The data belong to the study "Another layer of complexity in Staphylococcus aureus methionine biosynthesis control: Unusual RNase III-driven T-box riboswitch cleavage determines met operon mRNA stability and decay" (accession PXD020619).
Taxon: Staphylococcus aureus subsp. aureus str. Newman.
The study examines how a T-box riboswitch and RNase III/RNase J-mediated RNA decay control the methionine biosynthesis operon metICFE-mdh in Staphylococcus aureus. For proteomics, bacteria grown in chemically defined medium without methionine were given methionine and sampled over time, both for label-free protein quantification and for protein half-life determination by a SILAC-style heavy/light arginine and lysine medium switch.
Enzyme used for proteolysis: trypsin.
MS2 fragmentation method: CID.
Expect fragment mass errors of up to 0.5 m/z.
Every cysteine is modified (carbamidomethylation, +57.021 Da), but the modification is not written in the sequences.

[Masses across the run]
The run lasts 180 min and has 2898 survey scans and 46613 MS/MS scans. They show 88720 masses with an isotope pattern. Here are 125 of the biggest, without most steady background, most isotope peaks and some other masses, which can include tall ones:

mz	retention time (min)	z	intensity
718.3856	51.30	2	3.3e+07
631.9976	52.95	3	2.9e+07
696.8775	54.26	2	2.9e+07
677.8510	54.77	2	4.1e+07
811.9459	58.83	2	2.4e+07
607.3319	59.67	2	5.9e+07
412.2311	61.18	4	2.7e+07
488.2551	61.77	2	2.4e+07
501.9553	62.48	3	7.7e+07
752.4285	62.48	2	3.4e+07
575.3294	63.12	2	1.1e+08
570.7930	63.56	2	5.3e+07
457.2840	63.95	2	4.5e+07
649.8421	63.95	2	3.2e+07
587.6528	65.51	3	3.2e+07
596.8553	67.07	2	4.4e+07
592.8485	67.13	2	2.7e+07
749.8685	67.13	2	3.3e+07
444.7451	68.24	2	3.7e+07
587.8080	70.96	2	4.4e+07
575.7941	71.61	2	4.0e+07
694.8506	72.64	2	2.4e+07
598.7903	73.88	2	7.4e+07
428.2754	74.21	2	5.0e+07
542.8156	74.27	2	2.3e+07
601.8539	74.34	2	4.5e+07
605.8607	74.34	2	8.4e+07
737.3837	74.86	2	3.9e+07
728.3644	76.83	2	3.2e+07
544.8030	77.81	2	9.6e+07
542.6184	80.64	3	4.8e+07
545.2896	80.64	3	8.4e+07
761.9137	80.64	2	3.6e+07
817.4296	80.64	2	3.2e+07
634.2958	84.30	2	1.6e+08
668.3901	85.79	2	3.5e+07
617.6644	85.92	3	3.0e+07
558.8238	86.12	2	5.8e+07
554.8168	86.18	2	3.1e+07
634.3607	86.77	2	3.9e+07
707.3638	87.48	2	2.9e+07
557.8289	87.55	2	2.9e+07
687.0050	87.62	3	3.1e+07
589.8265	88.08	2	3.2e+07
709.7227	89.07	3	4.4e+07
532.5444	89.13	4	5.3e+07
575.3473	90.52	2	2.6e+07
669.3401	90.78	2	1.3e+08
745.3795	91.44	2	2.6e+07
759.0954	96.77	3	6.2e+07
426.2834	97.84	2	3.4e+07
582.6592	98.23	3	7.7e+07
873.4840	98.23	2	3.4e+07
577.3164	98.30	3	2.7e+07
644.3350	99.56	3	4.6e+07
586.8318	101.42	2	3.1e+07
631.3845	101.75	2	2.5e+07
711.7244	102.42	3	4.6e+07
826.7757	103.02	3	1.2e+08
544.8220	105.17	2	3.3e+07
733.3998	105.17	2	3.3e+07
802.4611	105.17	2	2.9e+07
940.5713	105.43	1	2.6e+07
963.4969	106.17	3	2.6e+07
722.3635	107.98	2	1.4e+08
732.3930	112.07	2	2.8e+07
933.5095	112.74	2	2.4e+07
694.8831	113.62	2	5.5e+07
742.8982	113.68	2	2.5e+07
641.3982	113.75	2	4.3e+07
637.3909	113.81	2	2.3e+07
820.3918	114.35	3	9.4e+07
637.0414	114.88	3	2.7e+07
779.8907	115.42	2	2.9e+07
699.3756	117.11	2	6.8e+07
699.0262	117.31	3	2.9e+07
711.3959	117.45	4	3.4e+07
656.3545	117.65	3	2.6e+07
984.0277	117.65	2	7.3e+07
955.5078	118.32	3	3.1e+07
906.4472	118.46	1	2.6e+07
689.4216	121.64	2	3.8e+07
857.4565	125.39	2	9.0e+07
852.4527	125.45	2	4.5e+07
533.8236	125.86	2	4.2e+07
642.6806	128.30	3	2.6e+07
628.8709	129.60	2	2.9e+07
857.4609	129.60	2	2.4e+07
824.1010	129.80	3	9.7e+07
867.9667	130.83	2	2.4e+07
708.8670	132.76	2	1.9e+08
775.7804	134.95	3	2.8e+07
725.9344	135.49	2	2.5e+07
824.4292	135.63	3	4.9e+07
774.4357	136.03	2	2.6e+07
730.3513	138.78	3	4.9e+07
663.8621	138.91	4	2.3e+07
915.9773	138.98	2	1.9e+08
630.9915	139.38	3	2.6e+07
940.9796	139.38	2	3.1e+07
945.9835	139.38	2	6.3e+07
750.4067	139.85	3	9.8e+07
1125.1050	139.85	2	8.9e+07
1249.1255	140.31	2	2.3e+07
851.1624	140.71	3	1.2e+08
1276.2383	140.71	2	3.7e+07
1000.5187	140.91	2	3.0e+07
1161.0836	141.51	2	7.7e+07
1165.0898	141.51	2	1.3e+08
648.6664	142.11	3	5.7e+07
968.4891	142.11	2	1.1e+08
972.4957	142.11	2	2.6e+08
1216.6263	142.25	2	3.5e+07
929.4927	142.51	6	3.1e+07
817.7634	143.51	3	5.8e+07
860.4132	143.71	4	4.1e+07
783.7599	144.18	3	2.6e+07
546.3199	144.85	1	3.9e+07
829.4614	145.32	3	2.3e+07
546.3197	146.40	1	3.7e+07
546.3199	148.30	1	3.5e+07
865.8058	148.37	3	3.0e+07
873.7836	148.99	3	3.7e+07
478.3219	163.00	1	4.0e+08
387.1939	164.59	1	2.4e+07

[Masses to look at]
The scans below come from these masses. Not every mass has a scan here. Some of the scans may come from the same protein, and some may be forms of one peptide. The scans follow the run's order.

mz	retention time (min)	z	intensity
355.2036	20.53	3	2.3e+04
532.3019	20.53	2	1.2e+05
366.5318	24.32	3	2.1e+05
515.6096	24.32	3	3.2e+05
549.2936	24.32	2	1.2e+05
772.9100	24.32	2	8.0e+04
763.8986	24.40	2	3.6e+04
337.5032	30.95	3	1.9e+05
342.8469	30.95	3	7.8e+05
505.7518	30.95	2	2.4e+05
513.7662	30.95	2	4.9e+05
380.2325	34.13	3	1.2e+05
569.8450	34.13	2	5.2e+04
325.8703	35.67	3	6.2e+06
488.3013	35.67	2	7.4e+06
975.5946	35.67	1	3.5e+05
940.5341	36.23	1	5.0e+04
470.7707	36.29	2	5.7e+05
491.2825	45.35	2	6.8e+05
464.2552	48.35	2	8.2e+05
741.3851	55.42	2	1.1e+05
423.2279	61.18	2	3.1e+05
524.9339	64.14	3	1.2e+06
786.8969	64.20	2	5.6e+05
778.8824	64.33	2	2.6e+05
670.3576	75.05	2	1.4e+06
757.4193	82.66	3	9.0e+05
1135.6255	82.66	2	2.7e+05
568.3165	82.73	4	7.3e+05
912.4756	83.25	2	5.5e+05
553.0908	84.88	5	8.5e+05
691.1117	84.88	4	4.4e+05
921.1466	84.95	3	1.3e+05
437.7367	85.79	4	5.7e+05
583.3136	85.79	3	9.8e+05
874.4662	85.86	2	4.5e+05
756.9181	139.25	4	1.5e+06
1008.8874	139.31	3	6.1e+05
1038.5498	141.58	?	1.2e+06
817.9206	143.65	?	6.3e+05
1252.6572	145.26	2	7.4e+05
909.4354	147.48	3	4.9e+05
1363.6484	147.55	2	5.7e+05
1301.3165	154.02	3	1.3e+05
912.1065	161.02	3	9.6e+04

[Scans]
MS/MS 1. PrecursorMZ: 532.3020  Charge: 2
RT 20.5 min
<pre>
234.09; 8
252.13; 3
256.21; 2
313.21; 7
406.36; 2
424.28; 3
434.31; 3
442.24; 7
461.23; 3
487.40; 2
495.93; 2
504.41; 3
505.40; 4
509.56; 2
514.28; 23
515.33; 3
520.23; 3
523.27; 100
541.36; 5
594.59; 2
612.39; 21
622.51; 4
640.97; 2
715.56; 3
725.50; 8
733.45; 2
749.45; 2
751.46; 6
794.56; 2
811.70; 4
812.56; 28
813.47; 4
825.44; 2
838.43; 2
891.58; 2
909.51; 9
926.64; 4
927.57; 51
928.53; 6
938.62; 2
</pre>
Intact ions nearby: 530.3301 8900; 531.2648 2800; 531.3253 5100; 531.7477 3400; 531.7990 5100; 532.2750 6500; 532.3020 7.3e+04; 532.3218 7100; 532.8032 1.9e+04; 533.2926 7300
Assigned peaks: 313.21 -> y3; 442.24 -> y4; 541.36 -> y5; 612.39 -> y6; 725.50 -> y7; 812.56 -> y8; 927.57 -> y9; 252.13 -> b2; 622.51 -> b6; 751.46 -> b7; 838.43 -> b8; 909.51 -> b9; 794.56 -> y8-H2O; 234.09 -> b2-H2O; 434.31 -> b4-H2O; 505.40 -> b5-H2O; 733.45 -> b7-H2O; 891.58 -> b9-H2O; 813.47 -> y8 isotope; 928.53 -> y9 isotope
Peptide call: K(+8)DSIAVESAK(+8)
Confidence: secure
Protein: Lipoprotein (NWMN_0782, A0A0H3K6X5)

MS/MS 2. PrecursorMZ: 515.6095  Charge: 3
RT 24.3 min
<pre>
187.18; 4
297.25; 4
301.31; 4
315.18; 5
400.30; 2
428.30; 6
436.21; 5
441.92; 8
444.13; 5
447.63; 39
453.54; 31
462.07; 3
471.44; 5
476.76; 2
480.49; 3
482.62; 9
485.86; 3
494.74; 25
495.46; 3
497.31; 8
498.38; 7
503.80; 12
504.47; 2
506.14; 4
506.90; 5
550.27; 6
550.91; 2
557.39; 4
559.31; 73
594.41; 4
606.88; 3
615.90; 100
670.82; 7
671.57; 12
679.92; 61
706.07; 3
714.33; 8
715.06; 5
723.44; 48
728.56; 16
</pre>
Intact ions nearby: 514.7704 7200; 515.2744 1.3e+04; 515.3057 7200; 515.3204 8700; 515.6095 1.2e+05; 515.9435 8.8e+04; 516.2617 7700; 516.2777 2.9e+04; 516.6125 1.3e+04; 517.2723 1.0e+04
Assigned peaks: 494.74 -> y10²⁺; 559.31 -> y11²⁺; 615.90 -> y12²⁺; 679.92 -> y13²⁺; 453.54 -> y13³⁺; 723.44 -> y14²⁺; 482.62 -> y14³⁺; 187.18 -> b2; 315.18 -> b3; 428.30 -> b4; 557.39 -> b5; 714.33 -> y14-H2O²⁺; 297.25 -> b3-H2O
Peptide call: VSQLETNSGGPGK(+8)PR(+10)
Confidence: probable
Protein: Glycosyl transferase group 2 family protein (NWMN_0192, A0A0H3KA99)

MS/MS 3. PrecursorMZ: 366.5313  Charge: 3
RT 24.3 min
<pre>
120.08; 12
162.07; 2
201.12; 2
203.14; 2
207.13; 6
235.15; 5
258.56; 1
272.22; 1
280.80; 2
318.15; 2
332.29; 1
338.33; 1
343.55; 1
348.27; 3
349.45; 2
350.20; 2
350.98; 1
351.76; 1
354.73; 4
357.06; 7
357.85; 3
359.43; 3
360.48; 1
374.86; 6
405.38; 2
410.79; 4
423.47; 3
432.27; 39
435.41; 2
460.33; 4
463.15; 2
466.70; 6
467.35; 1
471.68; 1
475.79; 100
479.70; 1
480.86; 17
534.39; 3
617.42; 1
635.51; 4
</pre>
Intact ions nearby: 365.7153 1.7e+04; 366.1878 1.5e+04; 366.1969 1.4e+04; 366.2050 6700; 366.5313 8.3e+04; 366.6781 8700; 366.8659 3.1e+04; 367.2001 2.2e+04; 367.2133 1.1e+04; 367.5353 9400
Assigned peaks: 534.39 -> y4; 635.51 -> y5; 318.15 -> y5²⁺; 374.86 -> y6²⁺; 432.27 -> y7²⁺; 475.79 -> y8²⁺; 235.15 -> b2; 423.47 -> y7-H2O²⁺; 207.13 -> a2; 120.08 -> imm(F)
Peptide call: FSDITENK(+8)K(+8)
Confidence: secure
Protein: Lipoprotein (NWMN_0782, A0A0H3K6X5)

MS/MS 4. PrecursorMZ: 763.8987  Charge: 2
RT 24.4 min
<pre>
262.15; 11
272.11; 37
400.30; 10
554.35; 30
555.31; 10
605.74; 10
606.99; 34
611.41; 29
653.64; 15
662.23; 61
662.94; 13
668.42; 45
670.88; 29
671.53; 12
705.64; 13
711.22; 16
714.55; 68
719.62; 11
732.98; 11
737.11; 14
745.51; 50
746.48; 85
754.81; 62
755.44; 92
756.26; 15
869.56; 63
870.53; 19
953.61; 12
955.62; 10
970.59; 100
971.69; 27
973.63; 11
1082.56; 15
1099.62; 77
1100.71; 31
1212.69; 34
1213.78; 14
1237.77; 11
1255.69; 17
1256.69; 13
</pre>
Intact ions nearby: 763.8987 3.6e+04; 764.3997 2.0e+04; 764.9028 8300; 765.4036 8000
Relative to scan 2, the neutral mass is about 18.02 Da lighter. Shifted by that mass, divided by the ion's charge: scan 2's y12²⁺ to 606.99, y13²⁺ to 670.88, y14²⁺ to 714.55.
Assigned peaks: 272.11 -> y2; 400.30 -> y3; 554.35 -> y5; 611.41 -> y6; 668.42 -> y7; 755.44 -> y8; 869.56 -> y9; 970.59 -> y10; 1099.62 -> y11; 1212.69 -> y12; 606.99 -> y12²⁺; 670.88 -> y13²⁺; 714.55 -> y14²⁺; 973.63 -> b10; 1255.69 -> b13; 953.61 -> y10-NH3; 1082.56 -> y11-NH3; 705.64 -> y14-H2O²⁺; 754.81 -> p-H2O²⁺; 555.31 -> y5 isotope; 756.26 -> y8 isotope; 870.53 -> y9 isotope; 971.69 -> y10 isotope; 1100.71 -> y11 isotope; 1213.78 -> y12 isotope; 1256.69 -> b13 isotope
Peptide call: VSQLETNSGGPGKPR
Confidence: secure
Protein: Glycosyl transferase group 2 family protein (NWMN_0192, A0A0H3KA99)

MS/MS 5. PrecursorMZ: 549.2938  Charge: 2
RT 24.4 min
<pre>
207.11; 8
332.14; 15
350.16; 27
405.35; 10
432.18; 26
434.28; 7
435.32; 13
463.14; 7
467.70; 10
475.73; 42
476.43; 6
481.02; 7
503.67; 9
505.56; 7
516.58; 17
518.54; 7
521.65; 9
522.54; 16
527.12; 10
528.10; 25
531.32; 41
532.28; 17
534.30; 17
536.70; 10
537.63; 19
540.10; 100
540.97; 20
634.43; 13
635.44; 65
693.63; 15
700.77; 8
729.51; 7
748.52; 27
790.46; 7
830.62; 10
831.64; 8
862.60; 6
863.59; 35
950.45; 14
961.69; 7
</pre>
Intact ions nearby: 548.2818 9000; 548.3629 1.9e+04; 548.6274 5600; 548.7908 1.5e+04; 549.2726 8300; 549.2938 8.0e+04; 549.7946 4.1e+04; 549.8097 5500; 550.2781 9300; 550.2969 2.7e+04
Same neutral mass as scan 3, at another charge and at about the same time. Shared peaks include that scan's y4, y5 and y8²⁺.
Assigned peaks: 405.35 -> y3; 534.30 -> y4; 635.44 -> y5; 748.52 -> y6; 863.59 -> y7; 950.45 -> y8; 475.73 -> y8²⁺; 350.16 -> b3; 463.14 -> b4; 332.14 -> b3-H2O; 790.46 -> b7-NH3; 207.11 -> a2; 435.32 -> a4; 540.10 -> p-H2O²⁺
Peptide call: FSDITENK(+8)K(+8)
Confidence: secure
Protein: Lipoprotein (NWMN_0782, A0A0H3K6X5)

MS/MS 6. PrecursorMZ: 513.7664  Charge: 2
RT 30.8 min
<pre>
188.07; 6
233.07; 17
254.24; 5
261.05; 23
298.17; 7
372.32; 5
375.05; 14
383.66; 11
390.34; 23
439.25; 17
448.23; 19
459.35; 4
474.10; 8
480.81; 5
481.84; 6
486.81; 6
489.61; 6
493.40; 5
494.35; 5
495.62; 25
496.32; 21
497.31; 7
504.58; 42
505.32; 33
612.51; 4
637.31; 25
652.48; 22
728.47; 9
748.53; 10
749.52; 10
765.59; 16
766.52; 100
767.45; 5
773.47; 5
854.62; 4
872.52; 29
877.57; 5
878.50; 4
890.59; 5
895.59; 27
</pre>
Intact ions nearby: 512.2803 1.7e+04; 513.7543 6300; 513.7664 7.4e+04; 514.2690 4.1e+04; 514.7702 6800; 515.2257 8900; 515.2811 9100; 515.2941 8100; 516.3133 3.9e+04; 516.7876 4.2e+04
Assigned peaks: 254.24 -> y2; 390.34 -> y3; 652.48 -> y5; 766.52 -> y6; 895.59 -> y7; 448.23 -> y7²⁺; 261.05 -> b2; 637.31 -> b5; 773.47 -> b6; 872.52 -> b7; 372.32 -> y3-H2O; 748.53 -> y6-H2O; 749.52 -> y6-NH3; 877.57 -> y7-H2O; 233.07 -> a2; 494.35 -> a4; 504.58 -> p-H2O²⁺; 767.45 -> y6 isotope
Peptide call: MENFDK(+8)VK(+8)
Confidence: secure
Protein: Acyl carrier protein (acpP, A6QGD2)

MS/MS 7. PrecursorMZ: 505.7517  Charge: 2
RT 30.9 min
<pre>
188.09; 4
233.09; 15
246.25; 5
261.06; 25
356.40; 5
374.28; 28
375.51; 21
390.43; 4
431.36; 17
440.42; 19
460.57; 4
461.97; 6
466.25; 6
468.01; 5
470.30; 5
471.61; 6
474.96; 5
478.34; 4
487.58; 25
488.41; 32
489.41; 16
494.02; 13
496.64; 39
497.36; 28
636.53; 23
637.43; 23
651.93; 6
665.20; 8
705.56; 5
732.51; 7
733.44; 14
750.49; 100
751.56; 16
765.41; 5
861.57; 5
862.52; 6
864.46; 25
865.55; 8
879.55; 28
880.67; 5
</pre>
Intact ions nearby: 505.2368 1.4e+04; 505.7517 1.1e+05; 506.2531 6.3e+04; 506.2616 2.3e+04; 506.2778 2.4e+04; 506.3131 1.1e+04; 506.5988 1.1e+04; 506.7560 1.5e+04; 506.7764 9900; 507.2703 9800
Compared with scan 6, the neutral mass is about 16.03 Da lighter. The peaks in common include that scan's b2 and b5. Moved by the same mass, divided by the ion's charge: that scan's y3 to 374.28, y5 to 636.53, y6 to 750.49, y7 to 879.55, y7²⁺ to 440.42.
Assigned peaks: 246.25 -> y2; 374.28 -> y3; 636.53 -> y5; 750.49 -> y6; 879.55 -> y7; 440.42 -> y7²⁺; 261.06 -> b2; 637.43 -> b5; 765.41 -> b6; 864.46 -> b7; 356.40 -> y3-H2O; 732.51 -> y6-H2O; 733.44 -> y6-NH3; 861.57 -> y7-H2O; 862.52 -> y7-NH3; 431.36 -> y7-H2O²⁺; 233.09 -> a2; 496.64 -> p-H2O²⁺; 751.56 -> y6 isotope; 865.55 -> b7 isotope; 880.67 -> y7 isotope
Peptide call: MENFDKVK
Confidence: secure
Protein: Acyl carrier protein (acpP, A6QGD2)

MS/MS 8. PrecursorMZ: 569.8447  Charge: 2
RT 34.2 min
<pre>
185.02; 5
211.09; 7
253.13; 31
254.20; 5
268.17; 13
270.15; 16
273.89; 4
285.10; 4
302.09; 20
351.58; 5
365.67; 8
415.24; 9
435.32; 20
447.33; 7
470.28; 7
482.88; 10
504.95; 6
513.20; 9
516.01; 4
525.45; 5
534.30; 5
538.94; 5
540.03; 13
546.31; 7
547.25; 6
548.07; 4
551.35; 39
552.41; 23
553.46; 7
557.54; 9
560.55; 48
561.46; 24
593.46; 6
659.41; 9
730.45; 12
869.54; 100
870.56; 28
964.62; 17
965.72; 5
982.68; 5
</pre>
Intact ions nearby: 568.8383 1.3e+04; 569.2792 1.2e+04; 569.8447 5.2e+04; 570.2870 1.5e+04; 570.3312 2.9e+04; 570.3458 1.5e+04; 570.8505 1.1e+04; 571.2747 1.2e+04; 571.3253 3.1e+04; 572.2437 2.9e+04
Assigned peaks: 546.31 -> y4; 273.89 -> y4²⁺; 659.41 -> y5; 869.54 -> y7; 435.32 -> y7²⁺; 513.20 -> y8²⁺; 270.15 -> b2; 593.46 -> b5; 730.45 -> b6; 447.33 -> b7²⁺; 964.62 -> b8; 482.88 -> b8²⁺; 253.13 -> b2-NH3; 560.55 -> p-H2O²⁺; 870.56 -> y7 isotope; 965.72 -> b8 isotope
Peptide call: LRPLLHYAR
Confidence: secure
Protein: Glycosyl transferase group 2 family protein (NWMN_0192, A0A0H3KA99)

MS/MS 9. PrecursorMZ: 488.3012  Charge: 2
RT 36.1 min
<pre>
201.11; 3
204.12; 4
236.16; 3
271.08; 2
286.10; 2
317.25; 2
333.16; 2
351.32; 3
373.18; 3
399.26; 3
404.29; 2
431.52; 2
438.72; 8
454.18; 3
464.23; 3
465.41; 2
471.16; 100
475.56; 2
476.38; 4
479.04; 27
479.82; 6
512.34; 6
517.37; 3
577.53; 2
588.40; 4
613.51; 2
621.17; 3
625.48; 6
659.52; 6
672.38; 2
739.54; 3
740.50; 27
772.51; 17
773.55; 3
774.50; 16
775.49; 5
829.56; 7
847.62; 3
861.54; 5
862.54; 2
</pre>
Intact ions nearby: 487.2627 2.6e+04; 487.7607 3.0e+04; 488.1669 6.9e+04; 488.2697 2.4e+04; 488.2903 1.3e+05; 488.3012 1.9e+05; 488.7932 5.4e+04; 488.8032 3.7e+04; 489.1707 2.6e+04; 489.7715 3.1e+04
Assigned peaks: 399.26 -> y3; 512.34 -> y4; 625.48 -> y5; 740.50 -> y6; 438.72 -> y7²⁺; 236.16 -> b2; 351.32 -> b3; 464.23 -> b4; 577.53 -> b5; 659.52 -> b6-NH3; 774.50 -> b7-NH3; 479.04 -> p-H2O²⁺; 775.49 -> b7-NH3 isotope
Peptide call: VK(+8)DIIVDR(+10)
Confidence: secure
Protein: Acyl carrier protein (acpP, A6QGD2)

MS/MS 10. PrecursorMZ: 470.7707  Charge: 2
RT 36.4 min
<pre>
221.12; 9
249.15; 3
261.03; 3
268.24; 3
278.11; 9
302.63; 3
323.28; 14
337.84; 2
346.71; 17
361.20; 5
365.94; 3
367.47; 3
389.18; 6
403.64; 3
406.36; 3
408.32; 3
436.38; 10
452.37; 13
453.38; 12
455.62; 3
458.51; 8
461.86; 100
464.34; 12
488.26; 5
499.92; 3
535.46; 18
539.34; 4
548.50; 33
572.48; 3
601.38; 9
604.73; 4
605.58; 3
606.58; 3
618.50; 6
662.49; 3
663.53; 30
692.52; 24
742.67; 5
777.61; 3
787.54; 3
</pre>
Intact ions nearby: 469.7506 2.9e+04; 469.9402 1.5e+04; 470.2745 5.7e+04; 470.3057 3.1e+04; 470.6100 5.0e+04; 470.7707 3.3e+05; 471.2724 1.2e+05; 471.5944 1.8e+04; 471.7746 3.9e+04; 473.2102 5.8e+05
Assigned peaks: 323.28 -> y3; 436.38 -> y4; 535.46 -> y5; 268.24 -> y5²⁺; 606.58 -> y6; 663.53 -> y7; 777.61 -> y8; 278.11 -> b2; 406.36 -> b4; 618.50 -> b6; 389.18 -> b4-NH3; 488.26 -> b5-NH3; 601.38 -> b6-NH3; 461.86 -> p-H2O²⁺
Peptide call: YNGAVIPAK(+8)
Confidence: secure
Protein: Lipoprotein (NWMN_0782, A0A0H3K6X5)

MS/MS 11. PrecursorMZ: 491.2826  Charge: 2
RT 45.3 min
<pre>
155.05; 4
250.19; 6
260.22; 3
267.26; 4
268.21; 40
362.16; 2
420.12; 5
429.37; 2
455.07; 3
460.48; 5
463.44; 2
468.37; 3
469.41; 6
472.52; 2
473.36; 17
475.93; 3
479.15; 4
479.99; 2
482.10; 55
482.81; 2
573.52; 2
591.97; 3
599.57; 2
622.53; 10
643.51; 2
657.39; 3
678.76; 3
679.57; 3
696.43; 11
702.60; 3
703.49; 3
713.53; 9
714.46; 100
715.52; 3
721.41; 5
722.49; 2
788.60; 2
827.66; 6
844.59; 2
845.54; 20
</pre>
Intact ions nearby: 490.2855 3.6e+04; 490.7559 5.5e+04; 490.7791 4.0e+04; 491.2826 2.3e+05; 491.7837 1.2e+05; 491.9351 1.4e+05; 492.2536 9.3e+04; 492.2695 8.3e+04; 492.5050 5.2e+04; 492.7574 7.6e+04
Assigned peaks: 155.05 -> y1; 268.21 -> y2; 845.54 -> y7; 599.57 -> b5; 714.46 -> b6; 250.19 -> y2-H2O; 468.37 -> b4-H2O; 469.41 -> b4-NH3; 696.43 -> b6-H2O; 482.10 -> p-H2O²⁺; 715.52 -> b6 isotope
Peptide call: K(+8)GYELDIK(+8)
Confidence: secure
Protein: Lipoprotein (NWMN_0782, A0A0H3K6X5)

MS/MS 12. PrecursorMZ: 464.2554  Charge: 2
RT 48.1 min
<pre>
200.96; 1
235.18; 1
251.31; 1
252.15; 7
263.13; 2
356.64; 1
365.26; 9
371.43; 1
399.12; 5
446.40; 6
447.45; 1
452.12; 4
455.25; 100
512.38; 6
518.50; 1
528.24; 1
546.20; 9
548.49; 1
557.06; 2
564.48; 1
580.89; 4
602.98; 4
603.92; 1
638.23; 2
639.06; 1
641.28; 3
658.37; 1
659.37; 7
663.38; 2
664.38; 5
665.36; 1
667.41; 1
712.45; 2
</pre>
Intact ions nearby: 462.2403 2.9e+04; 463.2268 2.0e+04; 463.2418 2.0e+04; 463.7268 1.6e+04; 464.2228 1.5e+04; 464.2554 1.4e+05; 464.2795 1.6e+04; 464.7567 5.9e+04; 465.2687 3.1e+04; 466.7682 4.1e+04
Assigned peaks: 252.15 -> y2; 365.26 -> y3; 512.38 -> y4; 641.28 -> y5; 399.12 -> b4-NH3; 546.20 -> b5-NH3; 659.37 -> b6-NH3; 455.25 -> p-H2O²⁺
Peptide call: QSAEFLPK(+8)
Confidence: secure
Protein: Lipoprotein (NWMN_0782, A0A0H3K6X5)

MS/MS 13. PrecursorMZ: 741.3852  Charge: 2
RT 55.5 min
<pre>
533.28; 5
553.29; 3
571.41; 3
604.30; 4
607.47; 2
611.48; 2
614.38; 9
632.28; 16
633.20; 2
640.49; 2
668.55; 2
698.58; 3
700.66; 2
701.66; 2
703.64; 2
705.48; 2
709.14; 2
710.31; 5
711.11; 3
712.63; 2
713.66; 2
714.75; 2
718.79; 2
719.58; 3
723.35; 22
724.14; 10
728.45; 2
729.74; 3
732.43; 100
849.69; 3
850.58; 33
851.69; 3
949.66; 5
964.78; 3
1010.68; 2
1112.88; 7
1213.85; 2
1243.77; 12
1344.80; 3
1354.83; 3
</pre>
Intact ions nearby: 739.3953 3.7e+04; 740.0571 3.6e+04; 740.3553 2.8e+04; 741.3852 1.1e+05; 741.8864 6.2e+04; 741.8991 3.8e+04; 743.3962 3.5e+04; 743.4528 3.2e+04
Assigned peaks: 553.29 -> y5; 640.49 -> y6; 850.58 -> y8; 949.66 -> y9; 1243.77 -> y11; 1344.80 -> y12; 533.28 -> b4; 632.28 -> b5; 1213.85 -> b11; 614.38 -> b5-H2O; 1010.68 -> b9-H2O; 604.30 -> a5; 732.43 -> p-H2O²⁺; 633.20 -> b5 isotope; 851.69 -> y8 isotope
Peptide call: HTMYVPLSVNANK(+8)
Confidence: secure
Protein: Glycosyl transferase group 2 family protein (NWMN_0192, A0A0H3KA99)

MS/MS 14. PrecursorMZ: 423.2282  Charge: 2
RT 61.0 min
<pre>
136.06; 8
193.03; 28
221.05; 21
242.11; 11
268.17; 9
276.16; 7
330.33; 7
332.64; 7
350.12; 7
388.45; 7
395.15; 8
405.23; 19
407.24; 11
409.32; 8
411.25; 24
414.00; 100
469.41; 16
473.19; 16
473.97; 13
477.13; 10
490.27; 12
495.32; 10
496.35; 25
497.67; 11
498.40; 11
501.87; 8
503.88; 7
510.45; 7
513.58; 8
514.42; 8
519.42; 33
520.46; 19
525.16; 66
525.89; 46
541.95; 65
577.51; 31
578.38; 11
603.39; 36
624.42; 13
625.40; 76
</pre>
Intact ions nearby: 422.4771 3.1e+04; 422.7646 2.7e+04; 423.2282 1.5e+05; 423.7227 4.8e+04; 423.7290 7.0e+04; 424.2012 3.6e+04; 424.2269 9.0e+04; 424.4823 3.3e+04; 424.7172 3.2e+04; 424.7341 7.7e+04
Assigned peaks: 268.17 -> y2; 496.35 -> y4; 625.40 -> y5; 221.05 -> b2; 350.12 -> b3; 193.03 -> a2; 414.00 -> p-H2O²⁺; 136.06 -> imm(Y)
Peptide call: GYELDIK(+8)
Confidence: probable
Protein: Lipoprotein (NWMN_0782, A0A0H3K6X5)

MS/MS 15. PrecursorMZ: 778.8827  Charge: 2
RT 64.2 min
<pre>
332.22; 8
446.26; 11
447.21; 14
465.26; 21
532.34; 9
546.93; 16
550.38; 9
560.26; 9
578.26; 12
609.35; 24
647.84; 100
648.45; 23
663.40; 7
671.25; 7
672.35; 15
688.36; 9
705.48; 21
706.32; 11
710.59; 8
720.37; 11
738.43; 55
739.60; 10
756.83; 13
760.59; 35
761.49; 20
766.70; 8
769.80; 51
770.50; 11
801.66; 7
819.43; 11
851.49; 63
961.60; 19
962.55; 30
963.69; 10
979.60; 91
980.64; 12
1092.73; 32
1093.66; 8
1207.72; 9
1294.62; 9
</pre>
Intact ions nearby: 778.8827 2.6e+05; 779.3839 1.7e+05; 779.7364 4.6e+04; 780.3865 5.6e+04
Assigned peaks: 446.26 -> y4; 609.35 -> y5; 738.43 -> y6; 851.49 -> y7; 979.60 -> y8; 1092.73 -> y9; 546.93 -> y9²⁺; 1207.72 -> y10; 1294.62 -> y11; 647.84 -> y11²⁺; 705.48 -> y12²⁺; 465.26 -> b4; 578.26 -> b5; 819.43 -> b7; 720.37 -> y6-H2O; 961.60 -> y8-H2O; 962.55 -> y8-NH3; 447.21 -> b4-H2O; 560.26 -> b5-H2O; 688.36 -> b6-H2O; 550.38 -> a5; 769.80 -> p-H2O²⁺; 739.60 -> y6 isotope; 963.69 -> y8-NH3 isotope; 980.64 -> y8 isotope; 1093.66 -> y9 isotope
Peptide call: FDSDIQLEYNGKK
Confidence: secure
Protein: Phosphocarrier protein HPr (ptsH, P0A0E3)

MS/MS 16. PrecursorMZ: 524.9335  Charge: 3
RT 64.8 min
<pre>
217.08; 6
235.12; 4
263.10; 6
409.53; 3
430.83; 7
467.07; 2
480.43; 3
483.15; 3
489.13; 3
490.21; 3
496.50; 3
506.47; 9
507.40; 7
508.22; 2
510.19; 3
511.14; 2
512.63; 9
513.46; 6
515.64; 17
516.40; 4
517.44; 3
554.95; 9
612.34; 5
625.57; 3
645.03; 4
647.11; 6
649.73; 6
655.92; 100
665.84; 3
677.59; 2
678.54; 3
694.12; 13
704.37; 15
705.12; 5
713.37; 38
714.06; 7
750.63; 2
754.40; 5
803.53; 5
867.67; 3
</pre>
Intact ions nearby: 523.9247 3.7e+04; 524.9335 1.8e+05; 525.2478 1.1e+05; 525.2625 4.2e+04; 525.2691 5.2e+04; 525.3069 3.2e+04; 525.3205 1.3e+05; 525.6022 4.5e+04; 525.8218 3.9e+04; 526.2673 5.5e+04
Against scan 15, the neutral mass is about 16.03 Da heavier. Moved by the same mass, divided by the ion's charge: scan 15's y6 to 754.40, y7 to 867.67, y9²⁺ to 554.95, y11²⁺ to 655.92, y12²⁺ to 713.37.
Assigned peaks: 754.40 -> y6; 867.67 -> y7; 554.95 -> y9²⁺; 612.34 -> y10²⁺; 655.92 -> y11²⁺; 713.37 -> y12²⁺; 263.10 -> b2; 704.37 -> y12-H2O²⁺; 235.12 -> a2
Peptide call: FDSDIQLEYNGK(+8)K(+8)
Confidence: secure
Protein: Phosphocarrier protein HPr (ptsH, P0A0E3)

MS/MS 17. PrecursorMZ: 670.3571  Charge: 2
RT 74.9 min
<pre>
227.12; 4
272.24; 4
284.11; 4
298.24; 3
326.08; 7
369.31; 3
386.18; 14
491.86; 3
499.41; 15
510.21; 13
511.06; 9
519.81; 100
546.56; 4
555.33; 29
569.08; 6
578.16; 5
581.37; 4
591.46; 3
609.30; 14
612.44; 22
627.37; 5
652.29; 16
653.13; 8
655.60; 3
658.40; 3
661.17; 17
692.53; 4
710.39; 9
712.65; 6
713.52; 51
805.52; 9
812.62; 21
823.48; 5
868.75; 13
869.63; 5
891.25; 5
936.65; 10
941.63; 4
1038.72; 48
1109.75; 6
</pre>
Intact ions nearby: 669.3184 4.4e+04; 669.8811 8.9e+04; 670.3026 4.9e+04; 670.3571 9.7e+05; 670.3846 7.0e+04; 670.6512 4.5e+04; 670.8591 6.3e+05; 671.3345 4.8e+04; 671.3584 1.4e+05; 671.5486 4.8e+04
Assigned peaks: 272.24 -> y2; 386.18 -> y3; 499.41 -> y4; 612.44 -> y5; 713.52 -> y6; 812.62 -> y7; 941.63 -> y8; 1038.72 -> y9; 519.81 -> y9²⁺; 1109.75 -> y10; 555.33 -> y10²⁺; 627.37 -> b6; 369.31 -> y3-NH3; 284.11 -> b3-H2O; 510.21 -> b5-H2O; 609.30 -> b6-H2O; 710.39 -> b7-H2O; 823.48 -> b8-H2O; 936.65 -> b9-H2O
Peptide call: ETAPEVTLLNSR(+10)
Confidence: secure
Protein: Glycosyl transferase group 2 family protein (NWMN_0192, A0A0H3KA99)

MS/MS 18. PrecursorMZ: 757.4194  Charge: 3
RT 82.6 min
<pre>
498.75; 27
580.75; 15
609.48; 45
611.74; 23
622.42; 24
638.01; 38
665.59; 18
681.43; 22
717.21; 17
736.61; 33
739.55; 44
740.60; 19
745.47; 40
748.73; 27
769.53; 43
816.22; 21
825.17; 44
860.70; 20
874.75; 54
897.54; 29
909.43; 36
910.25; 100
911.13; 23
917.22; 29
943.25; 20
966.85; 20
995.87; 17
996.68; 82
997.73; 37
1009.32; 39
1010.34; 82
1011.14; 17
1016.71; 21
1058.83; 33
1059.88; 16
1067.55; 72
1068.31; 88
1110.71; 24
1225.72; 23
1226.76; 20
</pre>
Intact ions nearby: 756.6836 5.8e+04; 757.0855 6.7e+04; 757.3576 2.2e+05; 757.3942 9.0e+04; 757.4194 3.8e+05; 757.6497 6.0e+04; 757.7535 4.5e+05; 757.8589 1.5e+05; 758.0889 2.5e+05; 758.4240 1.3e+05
Assigned peaks: 665.59 -> y6; 736.61 -> y7; 996.68 -> y9; 1110.71 -> y10; 1225.72 -> y11; 681.43 -> y12²⁺; 717.21 -> y13²⁺; 825.17 -> y15²⁺; 874.75 -> y16²⁺; 910.25 -> y17²⁺; 966.85 -> y18²⁺; 1010.34 -> y19²⁺; 1067.55 -> y20²⁺; 622.42 -> b6; 580.75 -> b11²⁺; 638.01 -> b12²⁺; 860.70 -> b16²⁺; 917.22 -> b17²⁺; 611.74 -> b17³⁺; 1009.32 -> b19²⁺; 1058.83 -> b20²⁺; 816.22 -> y15-H2O²⁺; 997.73 -> y9 isotope; 1226.76 -> y11 isotope
Peptide call: K(+8)DSIAVESAK(+8)DNPYANLIAVK(+8)
Confidence: secure
Protein: Lipoprotein (NWMN_0782, A0A0H3K6X5)

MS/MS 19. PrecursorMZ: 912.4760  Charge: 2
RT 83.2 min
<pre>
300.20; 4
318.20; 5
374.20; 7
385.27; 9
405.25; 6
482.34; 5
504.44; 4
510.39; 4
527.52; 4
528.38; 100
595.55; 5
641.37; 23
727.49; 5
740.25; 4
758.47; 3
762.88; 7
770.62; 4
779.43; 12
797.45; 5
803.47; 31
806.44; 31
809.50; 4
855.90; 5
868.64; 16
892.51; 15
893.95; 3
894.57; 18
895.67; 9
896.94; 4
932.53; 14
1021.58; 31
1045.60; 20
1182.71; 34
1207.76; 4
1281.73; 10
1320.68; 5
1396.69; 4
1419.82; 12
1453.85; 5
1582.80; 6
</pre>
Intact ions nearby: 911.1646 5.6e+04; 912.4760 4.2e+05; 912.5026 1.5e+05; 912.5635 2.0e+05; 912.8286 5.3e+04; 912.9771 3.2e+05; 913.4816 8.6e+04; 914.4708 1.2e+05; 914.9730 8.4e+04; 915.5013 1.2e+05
Assigned peaks: 405.25 -> y3; 504.44 -> y4; 803.47 -> y7; 932.53 -> y8; 1045.60 -> y9; 1182.71 -> y10; 1281.73 -> y11; 641.37 -> y11²⁺; 1396.69 -> y12; 1453.85 -> y13; 727.49 -> y13²⁺; 762.88 -> y14²⁺; 806.44 -> y15²⁺; 855.90 -> y16²⁺; 300.20 -> b3; 779.43 -> b8; 892.51 -> b9; 1021.58 -> b10; 1320.68 -> b13; 1419.82 -> b14; 1582.80 -> b15; 797.45 -> y15-H2O²⁺
Peptide call: IVSAGDVHLEPMAVYSK(+8)
Confidence: secure
Protein: Lipoprotein (NWMN_0782, A0A0H3K6X5)

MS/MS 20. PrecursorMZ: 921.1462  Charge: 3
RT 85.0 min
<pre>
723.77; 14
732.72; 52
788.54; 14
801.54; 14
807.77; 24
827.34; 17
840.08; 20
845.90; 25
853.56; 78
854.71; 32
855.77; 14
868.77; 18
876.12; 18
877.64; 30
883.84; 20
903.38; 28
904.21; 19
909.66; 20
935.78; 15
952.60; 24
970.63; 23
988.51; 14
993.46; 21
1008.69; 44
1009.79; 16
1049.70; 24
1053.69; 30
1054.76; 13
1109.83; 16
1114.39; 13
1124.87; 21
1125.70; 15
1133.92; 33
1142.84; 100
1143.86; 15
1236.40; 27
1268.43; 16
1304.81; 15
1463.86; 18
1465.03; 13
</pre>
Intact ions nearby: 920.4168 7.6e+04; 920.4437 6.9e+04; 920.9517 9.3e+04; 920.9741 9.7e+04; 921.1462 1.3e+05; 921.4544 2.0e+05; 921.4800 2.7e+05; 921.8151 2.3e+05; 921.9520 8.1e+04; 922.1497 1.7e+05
Assigned peaks: 1008.69 -> y8; 1109.83 -> y9; 935.78 -> y15²⁺; 993.46 -> y16²⁺; 1049.70 -> y17²⁺; 1114.39 -> y18²⁺; 1142.84 -> y19²⁺; 1268.43 -> y21²⁺; 845.90 -> y21³⁺; 827.34 -> b14²⁺; 877.64 -> b15²⁺; 1236.40 -> b21²⁺; 1009.79 -> y8 isotope
Peptide call: LLDK(+8)GEIDANYFQHTPYLNTEK(+8)K(+8)
Confidence: probable
Protein: Lipoprotein (NWMN_0782, A0A0H3K6X5)

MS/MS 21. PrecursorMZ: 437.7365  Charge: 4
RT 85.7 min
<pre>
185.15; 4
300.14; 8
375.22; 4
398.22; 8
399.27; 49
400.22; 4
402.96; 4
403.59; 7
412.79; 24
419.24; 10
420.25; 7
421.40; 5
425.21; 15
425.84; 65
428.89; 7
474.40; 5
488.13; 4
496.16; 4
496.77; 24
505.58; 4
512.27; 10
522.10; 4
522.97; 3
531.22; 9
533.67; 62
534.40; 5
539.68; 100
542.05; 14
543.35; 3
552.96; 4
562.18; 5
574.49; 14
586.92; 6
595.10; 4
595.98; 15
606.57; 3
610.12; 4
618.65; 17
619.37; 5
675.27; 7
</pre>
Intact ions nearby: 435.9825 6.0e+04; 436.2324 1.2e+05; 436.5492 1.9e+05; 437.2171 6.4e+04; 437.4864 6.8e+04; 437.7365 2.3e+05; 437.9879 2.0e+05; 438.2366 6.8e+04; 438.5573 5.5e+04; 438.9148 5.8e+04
Assigned peaks: 185.15 -> y1; 300.14 -> y2; 399.27 -> y3; 512.27 -> y4; 496.77 -> y12³⁺; 539.68 -> y13³⁺; 375.22 -> b3; 522.10 -> b4; 618.65 -> b10²⁺; 400.22 -> y3 isotope
Peptide call: MENFDK(+8)VK(+8)DIIVDR(+10)
Confidence: secure
Protein: Acyl carrier protein (acpP, A6QGD2)

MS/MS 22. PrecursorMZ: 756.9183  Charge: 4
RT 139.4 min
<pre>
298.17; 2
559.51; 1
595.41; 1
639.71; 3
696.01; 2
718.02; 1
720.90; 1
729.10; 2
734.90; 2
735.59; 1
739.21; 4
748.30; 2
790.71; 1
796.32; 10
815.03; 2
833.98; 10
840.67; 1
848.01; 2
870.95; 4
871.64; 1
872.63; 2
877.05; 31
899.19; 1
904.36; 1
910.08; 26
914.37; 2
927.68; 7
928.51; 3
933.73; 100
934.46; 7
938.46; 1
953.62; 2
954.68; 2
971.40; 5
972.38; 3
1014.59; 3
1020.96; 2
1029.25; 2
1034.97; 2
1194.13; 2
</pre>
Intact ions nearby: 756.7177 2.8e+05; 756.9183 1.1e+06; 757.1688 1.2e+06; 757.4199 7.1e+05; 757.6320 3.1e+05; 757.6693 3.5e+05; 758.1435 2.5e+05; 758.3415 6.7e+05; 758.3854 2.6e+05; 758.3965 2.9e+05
Assigned peaks: 872.63 -> y7; 796.32 -> y20³⁺; 833.98 -> y21³⁺; 877.05 -> y22³⁺; 933.73 -> y24³⁺; 971.40 -> y25³⁺; 639.71 -> b6
Peptide call: LIAVEILNTDLEEAHK(+8)NQILAEFLNR(+10)
Confidence: secure
Protein: Glycosyl transferase group 2 family protein (NWMN_0192, A0A0H3KA99)

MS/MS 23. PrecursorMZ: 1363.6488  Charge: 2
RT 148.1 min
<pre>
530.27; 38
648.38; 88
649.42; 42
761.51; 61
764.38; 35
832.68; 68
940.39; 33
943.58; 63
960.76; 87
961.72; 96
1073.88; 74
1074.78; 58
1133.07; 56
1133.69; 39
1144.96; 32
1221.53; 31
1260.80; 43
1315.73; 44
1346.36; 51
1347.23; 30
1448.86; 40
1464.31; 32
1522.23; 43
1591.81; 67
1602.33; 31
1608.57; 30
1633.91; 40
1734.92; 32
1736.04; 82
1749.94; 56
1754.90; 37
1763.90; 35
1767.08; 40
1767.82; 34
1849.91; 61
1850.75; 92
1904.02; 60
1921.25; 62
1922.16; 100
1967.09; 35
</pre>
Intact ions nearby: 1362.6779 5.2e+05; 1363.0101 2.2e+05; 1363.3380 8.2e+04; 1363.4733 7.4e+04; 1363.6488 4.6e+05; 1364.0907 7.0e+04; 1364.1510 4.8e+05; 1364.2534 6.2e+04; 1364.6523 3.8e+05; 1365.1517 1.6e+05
Assigned peaks: 648.38 -> y6; 761.51 -> y7; 832.68 -> y8; 960.76 -> y9; 1073.88 -> y10; 1144.96 -> y11; 1734.92 -> y17; 1849.91 -> y18; 1921.25 -> y19; 530.27 -> b5; 1767.08 -> b17; 649.42 -> y6 isotope; 1074.78 -> y10 isotope
Peptide call: DAEITIYADGSDESDAIQAISDVLSK
Confidence: probable
Protein: Phosphocarrier protein HPr (ptsH, P0A0E3)

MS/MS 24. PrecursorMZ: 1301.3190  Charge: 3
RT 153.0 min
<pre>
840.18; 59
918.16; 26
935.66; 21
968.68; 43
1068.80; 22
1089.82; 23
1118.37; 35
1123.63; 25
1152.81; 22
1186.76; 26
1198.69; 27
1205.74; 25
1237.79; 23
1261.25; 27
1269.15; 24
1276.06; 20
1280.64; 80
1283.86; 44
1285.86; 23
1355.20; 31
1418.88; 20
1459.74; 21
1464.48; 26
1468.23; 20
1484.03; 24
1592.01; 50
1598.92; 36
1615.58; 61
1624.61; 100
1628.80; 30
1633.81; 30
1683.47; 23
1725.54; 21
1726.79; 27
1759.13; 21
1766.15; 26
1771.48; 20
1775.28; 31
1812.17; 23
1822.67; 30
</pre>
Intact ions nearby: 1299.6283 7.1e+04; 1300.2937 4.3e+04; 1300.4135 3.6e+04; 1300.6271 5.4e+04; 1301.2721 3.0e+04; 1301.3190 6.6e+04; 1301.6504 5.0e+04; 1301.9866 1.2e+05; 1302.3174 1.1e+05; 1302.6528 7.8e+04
Assigned peaks: none
Peptide call: no reliable match

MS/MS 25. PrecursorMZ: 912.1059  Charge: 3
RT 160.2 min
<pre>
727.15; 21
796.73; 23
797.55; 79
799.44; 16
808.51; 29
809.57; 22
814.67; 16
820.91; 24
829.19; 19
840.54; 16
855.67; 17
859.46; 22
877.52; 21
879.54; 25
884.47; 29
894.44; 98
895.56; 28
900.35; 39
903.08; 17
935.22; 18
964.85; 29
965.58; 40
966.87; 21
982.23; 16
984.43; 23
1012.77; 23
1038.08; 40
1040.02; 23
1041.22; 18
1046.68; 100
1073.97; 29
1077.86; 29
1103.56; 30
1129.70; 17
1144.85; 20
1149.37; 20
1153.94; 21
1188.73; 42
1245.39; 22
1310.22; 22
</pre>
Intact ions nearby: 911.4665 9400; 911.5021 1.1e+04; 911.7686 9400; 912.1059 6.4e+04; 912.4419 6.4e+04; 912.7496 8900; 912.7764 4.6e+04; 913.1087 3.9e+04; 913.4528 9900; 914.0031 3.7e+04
Assigned peaks: 840.54 -> y8; 964.85 -> y19²⁺; 1046.68 -> y20²⁺; 1153.94 -> y22²⁺; 1310.22 -> y25²⁺; 877.52 -> b8; 1040.02 -> b20²⁺; 859.46 -> b8-H2O
Peptide call: DAEITIYADGSDESDAIQAISDVLSK(+8)
Confidence: uncertain
Protein: Phosphocarrier protein HPr (ptsH, P0A0E3), if the peptide is right

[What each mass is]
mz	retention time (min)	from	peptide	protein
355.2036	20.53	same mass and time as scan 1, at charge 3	K(+8)DSIAVESAK(+8)	Lipoprotein (A0A0H3K6X5)
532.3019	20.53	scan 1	K(+8)DSIAVESAK(+8)	Lipoprotein (A0A0H3K6X5)
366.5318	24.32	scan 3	FSDITENK(+8)K(+8)	Lipoprotein (A0A0H3K6X5)
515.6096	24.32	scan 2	VSQLETNSGGPGK(+8)PR(+10)	Glycosyl transferase group 2 family protein (A0A0H3KA99)
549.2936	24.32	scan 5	FSDITENK(+8)K(+8)	Lipoprotein (A0A0H3K6X5)
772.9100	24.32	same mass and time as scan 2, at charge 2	VSQLETNSGGPGK(+8)PR(+10)	Glycosyl transferase group 2 family protein (A0A0H3KA99)
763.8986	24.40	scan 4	VSQLETNSGGPGKPR	Glycosyl transferase group 2 family protein (A0A0H3KA99)
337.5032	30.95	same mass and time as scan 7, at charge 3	MENFDKVK	acpP
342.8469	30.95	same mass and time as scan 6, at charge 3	MENFDK(+8)VK(+8)	acpP
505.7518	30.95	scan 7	MENFDKVK	acpP
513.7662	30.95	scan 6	MENFDK(+8)VK(+8)	acpP
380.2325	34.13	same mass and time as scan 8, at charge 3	LRPLLHYAR	Glycosyl transferase group 2 family protein (A0A0H3KA99)
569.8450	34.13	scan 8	LRPLLHYAR	Glycosyl transferase group 2 family protein (A0A0H3KA99)
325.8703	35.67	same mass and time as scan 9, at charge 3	VK(+8)DIIVDR(+10)	acpP
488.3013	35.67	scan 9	VK(+8)DIIVDR(+10)	acpP
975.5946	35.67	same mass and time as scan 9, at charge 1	VK(+8)DIIVDR(+10)	acpP
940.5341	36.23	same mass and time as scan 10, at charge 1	YNGAVIPAK(+8)	Lipoprotein (A0A0H3K6X5)
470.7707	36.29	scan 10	YNGAVIPAK(+8)	Lipoprotein (A0A0H3K6X5)
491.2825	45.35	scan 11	K(+8)GYELDIK(+8)	Lipoprotein (A0A0H3K6X5)
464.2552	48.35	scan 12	QSAEFLPK(+8)	Lipoprotein (A0A0H3K6X5)
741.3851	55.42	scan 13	HTMYVPLSVNANK(+8)	Glycosyl transferase group 2 family protein (A0A0H3KA99)
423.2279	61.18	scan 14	GYELDIK(+8)	Lipoprotein (A0A0H3K6X5)
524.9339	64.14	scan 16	FDSDIQLEYNGK(+8)K(+8)	ptsH
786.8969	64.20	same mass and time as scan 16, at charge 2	FDSDIQLEYNGK(+8)K(+8)	ptsH
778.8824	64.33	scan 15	FDSDIQLEYNGKK	ptsH
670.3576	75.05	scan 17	ETAPEVTLLNSR(+10)	Glycosyl transferase group 2 family protein (A0A0H3KA99)
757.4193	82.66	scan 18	K(+8)DSIAVESAK(+8)DNPYANLIAVK(+8)	Lipoprotein (A0A0H3K6X5)
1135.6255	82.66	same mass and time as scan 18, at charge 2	K(+8)DSIAVESAK(+8)DNPYANLIAVK(+8)	Lipoprotein (A0A0H3K6X5)
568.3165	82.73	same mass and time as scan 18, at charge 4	K(+8)DSIAVESAK(+8)DNPYANLIAVK(+8)	Lipoprotein (A0A0H3K6X5)
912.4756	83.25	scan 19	IVSAGDVHLEPMAVYSK(+8)	Lipoprotein (A0A0H3K6X5)
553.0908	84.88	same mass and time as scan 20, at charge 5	LLDK(+8)GEIDANYFQHTPYLNTEK(+8)K(+8)	Lipoprotein (A0A0H3K6X5)
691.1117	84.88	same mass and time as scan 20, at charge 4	LLDK(+8)GEIDANYFQHTPYLNTEK(+8)K(+8)	Lipoprotein (A0A0H3K6X5)
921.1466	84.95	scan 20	LLDK(+8)GEIDANYFQHTPYLNTEK(+8)K(+8)	Lipoprotein (A0A0H3K6X5)
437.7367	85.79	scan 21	MENFDK(+8)VK(+8)DIIVDR(+10)	acpP
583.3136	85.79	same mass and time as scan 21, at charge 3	MENFDK(+8)VK(+8)DIIVDR(+10)	acpP
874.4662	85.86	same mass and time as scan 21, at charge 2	MENFDK(+8)VK(+8)DIIVDR(+10)	acpP
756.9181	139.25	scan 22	LIAVEILNTDLEEAHK(+8)NQILAEFLNR(+10)	Glycosyl transferase group 2 family protein (A0A0H3KA99)
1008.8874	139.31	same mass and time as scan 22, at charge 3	LIAVEILNTDLEEAHK(+8)NQILAEFLNR(+10)	Glycosyl transferase group 2 family protein (A0A0H3KA99)
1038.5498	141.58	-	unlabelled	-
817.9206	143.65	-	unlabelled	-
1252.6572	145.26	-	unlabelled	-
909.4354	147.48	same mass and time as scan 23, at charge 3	DAEITIYADGSDESDAIQAISDVLSK	ptsH
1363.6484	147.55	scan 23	DAEITIYADGSDESDAIQAISDVLSK	ptsH
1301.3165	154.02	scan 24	unlabelled	-
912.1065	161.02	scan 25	DAEITIYADGSDESDAIQAISDVLSK(+8) (uncertain)	ptsH, if the peptide is right

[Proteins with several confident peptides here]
- Scans 1, 3, 5, 10, 11, 12, 14, 18, 19 and 20: 9 peptides of Lipoprotein (NWMN_0782, A0A0H3K6X5). These scans cover residues 56-63, 74-96, 102-118, 167-175, 183-190, 216-236 and 265-273 of its 273 residues.
- Scans 2, 4, 8, 13, 17 and 22: 5 peptides of Glycosyl transferase group 2 family protein (NWMN_0192, A0A0H3KA99). These scans cover residues 61-75, 135-146, 227-252, 297-305 and 396-408 of its 573 residues.
- Scans 6, 7, 9 and 21: 3 peptides of Acyl carrier protein (acpP, A6QGD2). These scans cover residues 1-14 of its 77 residues.
- Scans 15, 16 and 23: 2 peptides of Phosphocarrier protein HPr (ptsH, P0A0E3). These scans cover residues 29-41 and 58-83 of its 88 residues. Scan 25 may belong here too.